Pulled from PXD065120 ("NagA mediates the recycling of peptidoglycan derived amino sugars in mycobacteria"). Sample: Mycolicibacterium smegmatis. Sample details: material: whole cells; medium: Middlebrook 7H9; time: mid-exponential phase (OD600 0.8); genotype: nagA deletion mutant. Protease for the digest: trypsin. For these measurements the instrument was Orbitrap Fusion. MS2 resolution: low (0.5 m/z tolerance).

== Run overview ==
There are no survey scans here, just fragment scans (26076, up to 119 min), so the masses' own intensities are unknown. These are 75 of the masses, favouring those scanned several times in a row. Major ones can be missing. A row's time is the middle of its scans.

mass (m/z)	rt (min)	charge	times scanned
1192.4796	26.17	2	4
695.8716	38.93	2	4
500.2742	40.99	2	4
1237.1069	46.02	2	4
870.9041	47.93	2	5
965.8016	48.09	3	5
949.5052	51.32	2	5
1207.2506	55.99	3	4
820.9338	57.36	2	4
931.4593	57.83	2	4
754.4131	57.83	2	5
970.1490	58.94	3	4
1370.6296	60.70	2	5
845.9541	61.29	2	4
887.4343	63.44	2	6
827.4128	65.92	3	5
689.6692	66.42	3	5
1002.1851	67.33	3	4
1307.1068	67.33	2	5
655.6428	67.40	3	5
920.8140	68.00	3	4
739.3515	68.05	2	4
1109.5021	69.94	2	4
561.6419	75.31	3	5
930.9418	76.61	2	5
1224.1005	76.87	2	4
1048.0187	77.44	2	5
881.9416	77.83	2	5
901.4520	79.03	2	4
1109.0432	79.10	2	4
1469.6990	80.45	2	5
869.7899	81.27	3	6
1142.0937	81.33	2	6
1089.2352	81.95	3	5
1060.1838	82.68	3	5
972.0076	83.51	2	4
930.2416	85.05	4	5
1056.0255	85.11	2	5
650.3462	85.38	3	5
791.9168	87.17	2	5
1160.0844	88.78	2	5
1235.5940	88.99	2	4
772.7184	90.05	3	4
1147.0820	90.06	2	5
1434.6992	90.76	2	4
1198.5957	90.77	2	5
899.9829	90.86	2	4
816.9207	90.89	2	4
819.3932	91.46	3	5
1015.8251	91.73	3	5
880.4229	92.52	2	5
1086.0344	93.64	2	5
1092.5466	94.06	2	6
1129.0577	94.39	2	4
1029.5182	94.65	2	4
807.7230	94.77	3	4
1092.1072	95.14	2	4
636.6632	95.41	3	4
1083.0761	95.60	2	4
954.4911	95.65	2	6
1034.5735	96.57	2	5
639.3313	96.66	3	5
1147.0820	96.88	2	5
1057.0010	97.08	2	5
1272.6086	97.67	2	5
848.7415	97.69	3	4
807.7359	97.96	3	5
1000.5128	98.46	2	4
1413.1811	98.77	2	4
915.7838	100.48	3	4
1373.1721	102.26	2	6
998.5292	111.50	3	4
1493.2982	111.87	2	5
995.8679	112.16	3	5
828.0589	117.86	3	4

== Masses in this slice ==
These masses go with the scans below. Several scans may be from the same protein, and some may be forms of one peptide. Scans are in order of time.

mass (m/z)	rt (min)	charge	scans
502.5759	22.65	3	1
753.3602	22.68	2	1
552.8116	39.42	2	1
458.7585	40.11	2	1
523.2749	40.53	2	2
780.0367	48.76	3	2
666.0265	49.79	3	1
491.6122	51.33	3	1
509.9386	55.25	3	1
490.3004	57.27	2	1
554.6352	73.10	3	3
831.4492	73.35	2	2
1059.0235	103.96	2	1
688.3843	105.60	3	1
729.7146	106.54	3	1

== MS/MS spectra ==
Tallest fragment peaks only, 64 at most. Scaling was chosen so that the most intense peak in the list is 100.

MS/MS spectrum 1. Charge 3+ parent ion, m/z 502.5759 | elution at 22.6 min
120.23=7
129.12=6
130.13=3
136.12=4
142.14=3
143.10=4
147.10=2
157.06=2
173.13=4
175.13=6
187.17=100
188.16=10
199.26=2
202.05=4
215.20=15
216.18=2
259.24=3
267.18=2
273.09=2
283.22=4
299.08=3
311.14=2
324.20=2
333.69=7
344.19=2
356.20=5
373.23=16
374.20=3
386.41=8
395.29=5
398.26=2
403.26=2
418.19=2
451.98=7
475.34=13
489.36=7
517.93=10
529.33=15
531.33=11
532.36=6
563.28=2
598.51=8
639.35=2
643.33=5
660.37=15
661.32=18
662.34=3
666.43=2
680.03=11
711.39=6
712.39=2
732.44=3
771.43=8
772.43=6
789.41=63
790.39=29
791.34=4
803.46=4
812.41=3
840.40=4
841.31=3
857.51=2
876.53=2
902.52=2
Peak labels: 175.13 = y1 | 373.23 = y3 | 187.17 = y3^2 | 529.33 = y5 | 333.69 = y6^2 | 398.26 = y7^2 | 598.51 = y10^2 | 680.03 = y11^2 | 311.14 = b2 | 711.39 = b5 | 840.40 = b6 | 489.36 = b7^2 | 517.93 = b8^2 | 283.22 = a2 | 136.12 = Y immonium | 374.20 = y3 13C | 712.39 = b5 13C | 841.31 = b6 13C
Candidate: FYERDEHGVPTR, 99%

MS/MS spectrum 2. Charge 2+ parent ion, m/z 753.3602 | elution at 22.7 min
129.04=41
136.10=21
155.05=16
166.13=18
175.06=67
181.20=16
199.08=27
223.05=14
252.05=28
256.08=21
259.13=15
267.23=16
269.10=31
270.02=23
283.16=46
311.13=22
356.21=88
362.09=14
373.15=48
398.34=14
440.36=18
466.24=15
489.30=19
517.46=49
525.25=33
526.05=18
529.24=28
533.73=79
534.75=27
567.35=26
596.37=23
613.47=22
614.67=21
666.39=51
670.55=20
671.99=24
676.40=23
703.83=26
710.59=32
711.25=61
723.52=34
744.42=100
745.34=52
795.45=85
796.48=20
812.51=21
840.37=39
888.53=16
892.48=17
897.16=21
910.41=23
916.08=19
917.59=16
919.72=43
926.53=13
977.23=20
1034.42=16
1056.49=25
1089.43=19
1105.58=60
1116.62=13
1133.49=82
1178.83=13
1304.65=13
The same neutral mass as scan 1, in a different charge state and at about the same time. Recurring here: scan 1's b2, b5, b6, b7^2, y1, y3, y5 and y7^2.
Peak labels: 175.06 = y1 | 373.15 = y3 | 529.24 = y5 | 666.39 = y6 | 795.45 = y7 | 398.34 = y7^2 | 910.41 = y8 | 533.73 = y9^2 | 311.13 = b2 | 596.37 = b4 | 711.25 = b5 | 840.37 = b6 | 489.30 = b7^2 | 1034.42 = b8 | 1133.49 = b9 | 567.35 = b9^2 | 259.13 = y2-NH3 | 283.16 = a2 | 744.42 = precursor-H2O^2 | 136.10 = Y immonium | 796.48 = y7 13C
Candidate: FYERDEHGVPTR, 99%

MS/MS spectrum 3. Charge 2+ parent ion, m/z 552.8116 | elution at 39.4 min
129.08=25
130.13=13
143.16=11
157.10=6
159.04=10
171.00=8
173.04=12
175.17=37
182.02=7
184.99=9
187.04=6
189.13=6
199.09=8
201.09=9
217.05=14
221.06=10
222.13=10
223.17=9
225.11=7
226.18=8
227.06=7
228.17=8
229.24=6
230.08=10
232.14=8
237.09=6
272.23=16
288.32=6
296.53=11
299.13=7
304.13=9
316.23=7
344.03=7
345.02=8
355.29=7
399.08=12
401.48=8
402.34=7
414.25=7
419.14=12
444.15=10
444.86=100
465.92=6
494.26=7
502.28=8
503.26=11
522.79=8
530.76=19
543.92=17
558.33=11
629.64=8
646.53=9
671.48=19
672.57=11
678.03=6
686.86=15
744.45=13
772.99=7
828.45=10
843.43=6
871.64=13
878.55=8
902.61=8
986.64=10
Peak labels: 175.17 = y1 | 419.14 = y3 | 288.32 = y4^2 | 345.02 = y5^2 | 444.86 = y7^2 | 217.05 = b2 | 304.13 = b3 | 157.10 = y1-H2O | 558.33 = y4-NH3 | 671.48 = y5-NH3 | 871.64 = y7-NH3 | 986.64 = y8-NH3 | 199.09 = b2-H2O | 399.08 = b4-H2O | 189.13 = a2 | 502.28 = y8^2 or a5 | 543.92 = precursor-H2O^2
Candidate: TDSLIRPFR, 99%

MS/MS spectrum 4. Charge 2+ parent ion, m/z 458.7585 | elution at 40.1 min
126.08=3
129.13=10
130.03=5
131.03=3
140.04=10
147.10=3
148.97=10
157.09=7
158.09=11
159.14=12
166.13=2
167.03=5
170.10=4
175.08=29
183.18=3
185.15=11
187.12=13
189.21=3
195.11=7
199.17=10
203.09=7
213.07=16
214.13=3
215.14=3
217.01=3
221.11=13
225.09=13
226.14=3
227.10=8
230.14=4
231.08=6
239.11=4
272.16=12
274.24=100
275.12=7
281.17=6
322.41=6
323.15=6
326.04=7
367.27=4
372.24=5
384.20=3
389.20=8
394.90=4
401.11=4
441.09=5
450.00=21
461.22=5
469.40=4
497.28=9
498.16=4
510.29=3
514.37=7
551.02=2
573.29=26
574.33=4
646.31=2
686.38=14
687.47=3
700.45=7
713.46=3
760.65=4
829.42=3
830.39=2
Peak labels: 175.08 = y1 | 274.24 = y2 | 389.20 = y3 | 573.29 = y5 | 686.38 = y6 | 231.08 = b2 | 157.09 = y1-H2O | 158.09 = y1-NH3 | 372.24 = y3-NH3 | 213.07 = b2-H2O | 510.29 = b5-H2O | 203.09 = a2 | 450.00 = precursor-H2O^2 | 574.33 = y5 13C | 687.47 = y6 13C
Candidate: ETLIADVR, 99%

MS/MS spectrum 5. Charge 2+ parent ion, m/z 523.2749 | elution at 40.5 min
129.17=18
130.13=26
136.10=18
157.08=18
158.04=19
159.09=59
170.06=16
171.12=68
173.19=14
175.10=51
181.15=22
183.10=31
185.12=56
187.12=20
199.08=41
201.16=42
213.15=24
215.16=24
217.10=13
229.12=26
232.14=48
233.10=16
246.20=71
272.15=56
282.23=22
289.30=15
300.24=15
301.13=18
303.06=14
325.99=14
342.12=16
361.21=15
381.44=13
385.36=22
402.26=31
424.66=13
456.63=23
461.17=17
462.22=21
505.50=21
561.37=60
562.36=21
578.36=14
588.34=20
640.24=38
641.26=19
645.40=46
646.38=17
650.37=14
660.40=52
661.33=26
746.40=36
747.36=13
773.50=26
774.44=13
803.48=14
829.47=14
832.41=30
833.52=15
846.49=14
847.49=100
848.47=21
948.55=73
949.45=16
Peak labels: 175.10 = y1 | 232.14 = y2 | 402.26 = y4 | 588.34 = y5 | 645.40 = y6 | 746.40 = y7 | 847.49 = y8 | 948.55 = y9 | 199.08 = b2 | 300.24 = b3 | 157.08 = y1-H2O | 215.16 = y2-NH3 | 829.47 = y8-H2O | 181.15 = b2-H2O | 282.23 = b3-H2O | 171.12 = a2 | 272.15 = a3 | 159.09 = W immonium | 646.38 = y6 13C | 747.36 = y7 13C | 848.47 = y8 13C | 949.45 = y9 13C
Candidate: PTTTGWGIGR, 99%

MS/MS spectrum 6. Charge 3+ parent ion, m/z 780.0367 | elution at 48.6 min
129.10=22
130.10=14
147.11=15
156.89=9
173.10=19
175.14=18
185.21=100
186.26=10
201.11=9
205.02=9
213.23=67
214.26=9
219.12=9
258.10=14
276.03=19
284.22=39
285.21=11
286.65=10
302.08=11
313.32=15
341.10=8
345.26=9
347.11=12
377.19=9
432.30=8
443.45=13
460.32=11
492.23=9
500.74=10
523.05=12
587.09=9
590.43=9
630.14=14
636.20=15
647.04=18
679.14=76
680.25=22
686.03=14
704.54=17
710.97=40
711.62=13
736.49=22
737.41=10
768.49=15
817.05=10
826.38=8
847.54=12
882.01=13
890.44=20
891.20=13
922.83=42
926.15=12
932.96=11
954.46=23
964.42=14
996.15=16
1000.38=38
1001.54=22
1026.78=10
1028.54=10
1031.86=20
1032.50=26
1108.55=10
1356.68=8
Peak labels: 175.14 = y1 | 345.26 = y3 | 173.10 = y3^2 | 492.23 = y4 | 847.54 = y7 | 1108.55 = y9 | 710.97 = y12^2 | 768.49 = y13^2 | 926.15 = y16^2 | 954.46 = y17^2 | 213.23 = b2 | 284.22 = b3 | 817.05 = y14-H2O^2 | 185.21 = a2 | 890.44 = y15^2 or a9
Candidate: VIAFGAEDDPSKFNM(ox)AHM(ox)GLR, 99%

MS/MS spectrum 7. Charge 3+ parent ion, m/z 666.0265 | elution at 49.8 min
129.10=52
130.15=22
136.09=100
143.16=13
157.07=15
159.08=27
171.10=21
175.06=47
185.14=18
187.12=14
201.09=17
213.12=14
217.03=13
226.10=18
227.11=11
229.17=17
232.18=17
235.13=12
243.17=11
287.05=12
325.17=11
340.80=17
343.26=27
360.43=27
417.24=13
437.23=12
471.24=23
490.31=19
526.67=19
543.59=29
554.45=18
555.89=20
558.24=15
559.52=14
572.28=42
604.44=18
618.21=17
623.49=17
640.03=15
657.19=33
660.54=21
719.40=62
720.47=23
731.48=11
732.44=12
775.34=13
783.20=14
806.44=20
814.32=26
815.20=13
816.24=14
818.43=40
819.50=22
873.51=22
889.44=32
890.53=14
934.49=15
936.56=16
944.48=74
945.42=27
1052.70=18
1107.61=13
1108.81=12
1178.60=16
Peak labels: 175.06 = y1 | 343.26 = y3 | 471.24 = y4 | 572.28 = y5 | 719.40 = y6 | 818.43 = y7 | 889.44 = y8 | 526.67 = y9^2 | 934.49 = y17^2 | 226.10 = b2 | 873.51 = b8 | 944.48 = b9 | 1107.61 = b10 | 554.45 = b10^2 | 1178.60 = b11 | 157.07 = y1-H2O | 325.17 = y3-H2O | 437.23 = b8^2 or y12^3 | 136.09 = Y immonium | 720.47 = y6 13C | 819.50 = y7 13C | 890.53 = y8 13C | 945.42 = b9 13C
Candidate: KPQVYADAAYAVFTKPAR, 99%

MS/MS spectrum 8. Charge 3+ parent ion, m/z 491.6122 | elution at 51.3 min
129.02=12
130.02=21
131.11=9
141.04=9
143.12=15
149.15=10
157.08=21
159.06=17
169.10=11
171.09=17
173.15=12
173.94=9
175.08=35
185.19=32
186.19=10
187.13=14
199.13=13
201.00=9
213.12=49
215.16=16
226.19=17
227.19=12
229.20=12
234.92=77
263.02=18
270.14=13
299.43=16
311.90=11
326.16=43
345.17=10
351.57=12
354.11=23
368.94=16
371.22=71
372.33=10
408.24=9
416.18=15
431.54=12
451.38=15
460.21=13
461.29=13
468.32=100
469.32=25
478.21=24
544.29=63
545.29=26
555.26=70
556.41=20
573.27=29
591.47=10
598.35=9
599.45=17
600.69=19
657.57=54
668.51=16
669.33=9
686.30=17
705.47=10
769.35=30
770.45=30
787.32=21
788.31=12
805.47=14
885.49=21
Peak labels: 175.08 = y1 | 371.22 = y3 | 468.32 = y4 | 234.92 = y4^2 | 555.26 = y5 | 769.35 = y7 | 478.21 = b4 | 805.47 = b7 | 157.08 = y1-H2O | 573.27 = b5-H2O | 686.30 = b6-H2O | 460.21 = b4-H2O or b8^2 | 372.33 = y3 13C | 469.32 = y4 13C | 556.41 = y5 13C
Candidate: ENPHILTLSPPVR, 99%

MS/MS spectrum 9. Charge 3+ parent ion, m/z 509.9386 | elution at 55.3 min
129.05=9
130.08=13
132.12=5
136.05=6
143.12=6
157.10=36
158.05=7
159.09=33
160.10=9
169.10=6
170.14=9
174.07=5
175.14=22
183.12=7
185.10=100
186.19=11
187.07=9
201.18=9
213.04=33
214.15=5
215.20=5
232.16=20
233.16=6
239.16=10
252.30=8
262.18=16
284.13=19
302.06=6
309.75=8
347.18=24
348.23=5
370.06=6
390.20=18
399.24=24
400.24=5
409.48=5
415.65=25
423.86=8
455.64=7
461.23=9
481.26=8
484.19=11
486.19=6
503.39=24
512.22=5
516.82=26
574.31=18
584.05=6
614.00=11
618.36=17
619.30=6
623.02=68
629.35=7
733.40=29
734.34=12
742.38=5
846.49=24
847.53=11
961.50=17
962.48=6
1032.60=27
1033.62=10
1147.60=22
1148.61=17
Peak labels: 175.14 = y1 | 262.18 = y2 | 390.20 = y3 | 503.39 = y4 | 252.30 = y4^2 | 618.36 = y5 | 309.75 = y5^2 | 733.40 = y6 | 846.49 = y7 | 423.86 = y7^2 | 961.50 = y8 | 481.26 = y8^2 | 1032.60 = y9 | 516.82 = y9^2 | 1147.60 = y10 | 574.31 = y10^2 | 623.02 = y11^2 | 185.10 = b2 | 284.13 = b3 | 614.00 = y11-H2O^2 | 157.10 = y1-H2O or a2 | 619.30 = y5 13C | 734.34 = y6 13C | 847.53 = y7 13C | 962.48 = y8 13C | 1033.62 = y9 13C | 1148.61 = y10 13C
Candidate: IAVPDADLDDLKSR, 99%

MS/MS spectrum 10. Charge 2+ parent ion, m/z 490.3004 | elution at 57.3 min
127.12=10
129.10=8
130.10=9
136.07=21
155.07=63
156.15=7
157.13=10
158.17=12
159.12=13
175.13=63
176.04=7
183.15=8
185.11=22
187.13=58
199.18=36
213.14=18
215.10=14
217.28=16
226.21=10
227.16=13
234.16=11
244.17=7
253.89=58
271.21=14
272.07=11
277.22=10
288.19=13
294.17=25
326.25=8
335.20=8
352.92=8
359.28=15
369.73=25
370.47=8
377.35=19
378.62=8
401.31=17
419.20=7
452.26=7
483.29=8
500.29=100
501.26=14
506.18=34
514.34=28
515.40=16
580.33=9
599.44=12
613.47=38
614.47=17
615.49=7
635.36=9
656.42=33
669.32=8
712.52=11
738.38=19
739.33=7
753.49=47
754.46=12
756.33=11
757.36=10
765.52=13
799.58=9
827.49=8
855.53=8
Peak labels: 175.13 = y1 | 500.29 = y4 | 599.44 = y5 | 656.42 = y6 | 753.49 = y7 | 377.35 = y7^2 | 227.16 = b2 | 157.13 = y1-H2O | 158.17 = y1-NH3 | 483.29 = y4-NH3 | 199.18 = a2 | 452.26 = a5 | 501.26 = y4 13C | 754.46 = y7 13C
Candidate: LLPGVPLDR, 99%

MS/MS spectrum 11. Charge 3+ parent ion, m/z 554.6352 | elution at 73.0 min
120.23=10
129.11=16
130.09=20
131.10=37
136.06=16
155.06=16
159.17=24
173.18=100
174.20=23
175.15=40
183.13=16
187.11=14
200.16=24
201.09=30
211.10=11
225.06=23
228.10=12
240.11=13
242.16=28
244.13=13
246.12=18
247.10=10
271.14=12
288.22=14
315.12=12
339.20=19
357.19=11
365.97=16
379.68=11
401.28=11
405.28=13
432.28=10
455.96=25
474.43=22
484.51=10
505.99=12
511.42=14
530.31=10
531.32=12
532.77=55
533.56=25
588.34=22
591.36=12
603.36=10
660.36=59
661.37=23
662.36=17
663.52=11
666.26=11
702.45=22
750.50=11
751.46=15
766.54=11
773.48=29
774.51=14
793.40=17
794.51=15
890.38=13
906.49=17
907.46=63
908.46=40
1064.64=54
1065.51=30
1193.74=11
Peak labels: 175.15 = y1 | 288.22 = y2 | 660.36 = y4 | 773.48 = y5 | 455.96 = y6^2 | 484.51 = y7^2 | 1064.64 = y8 | 532.77 = y8^2 | 1193.74 = y9 | 242.16 = b2 | 339.20 = b6-H2O^2 | 474.43 = y3 or y11^3 | 159.17 = W immonium | 661.37 = y4 13C | 774.51 = y5 13C | 1065.51 = y8 13C
Candidate: LQQVEPGHLWWIR, 99%

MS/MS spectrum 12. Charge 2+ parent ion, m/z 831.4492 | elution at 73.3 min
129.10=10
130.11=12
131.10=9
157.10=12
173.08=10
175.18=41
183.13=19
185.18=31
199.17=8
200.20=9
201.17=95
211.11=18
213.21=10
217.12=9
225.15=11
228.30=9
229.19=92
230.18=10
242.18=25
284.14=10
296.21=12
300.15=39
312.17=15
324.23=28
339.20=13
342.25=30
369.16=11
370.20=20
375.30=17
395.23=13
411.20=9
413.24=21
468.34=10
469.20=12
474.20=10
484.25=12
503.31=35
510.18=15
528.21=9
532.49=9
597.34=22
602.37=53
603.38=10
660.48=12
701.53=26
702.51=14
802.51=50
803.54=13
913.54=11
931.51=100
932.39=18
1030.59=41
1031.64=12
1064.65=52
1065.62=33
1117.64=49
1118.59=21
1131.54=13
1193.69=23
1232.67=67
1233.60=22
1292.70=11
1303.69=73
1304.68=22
The same neutral mass as scan 11, at another charge and at about the same time. The peaks in common include scan 11's b2, y1, y4, y7^2, y8 and y9.
Peak labels: 175.18 = y1 | 474.20 = y3 | 660.48 = y4 | 484.25 = y7^2 | 1064.65 = y8 | 1193.69 = y9 | 597.34 = y9^2 | 1292.70 = y10 | 242.18 = b2 | 370.20 = b3 | 469.20 = b4 | 157.10 = y1-H2O | 225.15 = b2-NH3 | 342.25 = a3 | 1065.62 = y8 13C
Candidate: LQQVEPGHLWWIR, 99%

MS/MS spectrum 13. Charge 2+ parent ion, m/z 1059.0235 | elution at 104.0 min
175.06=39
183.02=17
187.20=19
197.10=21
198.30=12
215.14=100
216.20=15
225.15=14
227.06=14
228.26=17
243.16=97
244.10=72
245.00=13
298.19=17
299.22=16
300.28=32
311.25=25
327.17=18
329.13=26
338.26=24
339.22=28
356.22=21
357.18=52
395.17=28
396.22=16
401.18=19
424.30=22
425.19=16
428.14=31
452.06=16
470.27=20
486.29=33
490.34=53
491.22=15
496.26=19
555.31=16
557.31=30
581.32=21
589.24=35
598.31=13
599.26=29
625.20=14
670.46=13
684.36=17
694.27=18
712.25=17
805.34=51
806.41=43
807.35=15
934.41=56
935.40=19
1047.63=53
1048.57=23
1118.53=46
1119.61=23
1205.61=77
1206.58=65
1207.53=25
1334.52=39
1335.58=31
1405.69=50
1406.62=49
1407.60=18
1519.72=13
Peak labels: 175.06 = y1 | 490.34 = y3 | 589.24 = y4 | 805.34 = y6 | 934.41 = y7 | 1047.63 = y8 | 1118.53 = y9 | 1205.61 = y10 | 1334.52 = y11 | 1405.69 = y12 | 243.16 = b2 | 356.22 = b3 | 470.27 = b5 | 599.26 = b6 | 712.25 = b7 | 225.15 = b2-H2O | 338.26 = b3-H2O | 339.22 = b3-NH3 | 395.17 = b4-H2O | 581.32 = b6-H2O | 215.14 = a2 | 684.36 = a7 | 694.27 = b7-H2O or y12-H2O^2 | 491.22 = y3 13C | 935.40 = y7 13C | 1048.57 = y8 13C | 1119.61 = y9 13C | 1206.58 = y10 13C | 1335.58 = y11 13C | 1406.62 = y12 13C
Candidate: ELIGGELAESALESEVWER, 99%

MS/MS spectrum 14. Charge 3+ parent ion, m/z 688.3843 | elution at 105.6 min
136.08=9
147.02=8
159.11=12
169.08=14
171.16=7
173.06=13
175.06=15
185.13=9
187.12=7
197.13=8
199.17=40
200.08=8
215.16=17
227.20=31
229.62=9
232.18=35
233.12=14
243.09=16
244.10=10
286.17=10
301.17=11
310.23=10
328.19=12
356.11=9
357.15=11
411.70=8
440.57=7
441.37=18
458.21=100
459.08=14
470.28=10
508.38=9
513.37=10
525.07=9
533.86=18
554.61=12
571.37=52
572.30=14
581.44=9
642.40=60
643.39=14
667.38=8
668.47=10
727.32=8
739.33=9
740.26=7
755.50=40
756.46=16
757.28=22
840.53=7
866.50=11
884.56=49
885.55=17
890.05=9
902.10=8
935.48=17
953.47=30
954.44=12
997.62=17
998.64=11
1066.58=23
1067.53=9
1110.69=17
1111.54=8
Peak labels: 175.06 = y1 | 232.18 = y2 | 458.21 = y4 | 229.62 = y4^2 | 571.37 = y5 | 286.17 = y5^2 | 755.50 = y7 | 884.56 = y8 | 997.62 = y9 | 1110.69 = y10 | 227.20 = b2 | 328.19 = b3 | 470.28 = b5 | 757.28 = b8 | 953.47 = b10 | 1066.58 = b11 | 533.86 = b11^2 | 215.16 = y2-NH3 | 866.50 = y8-H2O | 310.23 = b3-H2O | 935.48 = b10-H2O | 525.07 = b11-H2O^2 | 581.44 = b12-H2O^2 | 199.17 = a2 | 642.40 = y6 or b7 | 459.08 = y4 13C | 572.30 = y5 13C | 756.46 = y7 13C | 885.55 = y8 13C | 954.44 = b10 13C | 998.64 = y9 13C | 1067.53 = b11 13C | 1111.54 = y10 13C
Candidate: LLTAADGDPVLIELALPEGR, 99%

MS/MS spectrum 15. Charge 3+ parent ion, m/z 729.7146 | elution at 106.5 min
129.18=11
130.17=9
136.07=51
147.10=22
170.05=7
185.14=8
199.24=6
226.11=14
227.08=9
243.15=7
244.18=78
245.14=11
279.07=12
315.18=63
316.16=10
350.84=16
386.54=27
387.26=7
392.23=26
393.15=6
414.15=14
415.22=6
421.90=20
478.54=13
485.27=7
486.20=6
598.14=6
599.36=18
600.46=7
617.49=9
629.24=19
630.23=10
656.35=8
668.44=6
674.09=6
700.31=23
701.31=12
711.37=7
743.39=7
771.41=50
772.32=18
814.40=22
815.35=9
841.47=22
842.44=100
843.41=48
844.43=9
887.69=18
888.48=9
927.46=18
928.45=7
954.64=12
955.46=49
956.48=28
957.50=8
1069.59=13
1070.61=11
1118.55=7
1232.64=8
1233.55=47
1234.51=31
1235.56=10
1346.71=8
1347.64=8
Peak labels: 147.10 = y1 | 244.18 = y2 | 315.18 = y3 | 414.15 = y4 | 485.27 = y5 | 243.15 = y5^2 | 599.36 = y6 | 841.47 = y8 | 954.64 = y9 | 1069.59 = y10 | 1232.64 = y11 | 387.26 = b3 | 629.24 = b5 | 700.31 = b6 | 350.84 = b6^2 | 771.41 = b7 | 842.44 = b8 | 421.90 = b8^2 | 955.46 = b9 | 478.54 = b9^2 | 1118.55 = b10 | 1233.55 = b11 | 617.49 = b11^2 | 1346.71 = b12 | 674.09 = b12^2 | 887.69 = b16^2 | 226.11 = y2-H2O | 711.37 = y7-NH3 | 743.39 = a7 | 814.40 = a8 | 927.46 = a9 | 129.18 = a1 or y1-H2O | 136.07 = Y immonium | 600.46 = y6 13C | 630.23 = b5 13C | 701.31 = b6 13C | 772.32 = b7 13C | 843.41 = b8 13C | 956.48 = b9 13C | 1070.61 = y10 13C | 1234.51 = b11 13C | 1347.64 = b12 13C
Candidate: RDDLEAAALYDLLENAVAPK, 99%

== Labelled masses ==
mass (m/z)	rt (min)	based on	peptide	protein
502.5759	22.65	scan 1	FYERDEHGVPTR	glycogen phosphorylase (A0R1Y2)
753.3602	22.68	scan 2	FYERDEHGVPTR	glycogen phosphorylase (A0R1Y2)
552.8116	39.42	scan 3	TDSLIRPFR	Epoxide hydrolase (I7GFL3)
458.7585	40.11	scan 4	ETLIADVR	glycogen phosphorylase (A0R1Y2)
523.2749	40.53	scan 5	PTTTGWGIGR	Epoxide hydrolase (I7GFL3)
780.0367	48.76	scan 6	VIAFGAEDDPSKFNM(ox)AHM(ox)GLR	glycogen phosphorylase (A0R1Y2)
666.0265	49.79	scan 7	KPQVYADAAYAVFTKPAR	Short chain dehydrogenase (A0QTM2)
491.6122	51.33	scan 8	ENPHILTLSPPVR	Short chain dehydrogenase (A0QTM2)
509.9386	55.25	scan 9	IAVPDADLDDLKSR	Epoxide hydrolase (I7GFL3)
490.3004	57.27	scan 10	LLPGVPLDR	glycogen phosphorylase (A0R1Y2)
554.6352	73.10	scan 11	LQQVEPGHLWWIR	glycogen phosphorylase (A0R1Y2)
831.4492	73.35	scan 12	LQQVEPGHLWWIR	glycogen phosphorylase (A0R1Y2)
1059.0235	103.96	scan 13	ELIGGELAESALESEVWER	glycogen phosphorylase (A0R1Y2)
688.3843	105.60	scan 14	LLTAADGDPVLIELALPEGR	glycogen phosphorylase (A0R1Y2)
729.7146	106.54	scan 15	RDDLEAAALYDLLENAVAPK	glycogen phosphorylase (A0R1Y2)

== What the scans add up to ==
- Scans 1, 2, 4, 6, 10, 11, 12, 13, 14 and 15: 8 peptides of glycogen phosphorylase (MSMEG_4915, A0R1Y2). These scans cover residues 186-205, 352-381, 438-469, 474-481 and 657-688 of its 866 residues.
- Scans 3, 5 and 9: 3 peptides of Epoxide hydrolase (MSMEI_5509, I7GFL3). These scans cover residues 2-24 and 139-148 of its 370 residues.
- Scans 7 and 8: 2 peptides of Short chain dehydrogenase (MSMEG_1894, A0QTM2). These scans cover residues 145-157 and 222-239 of its 288 residues.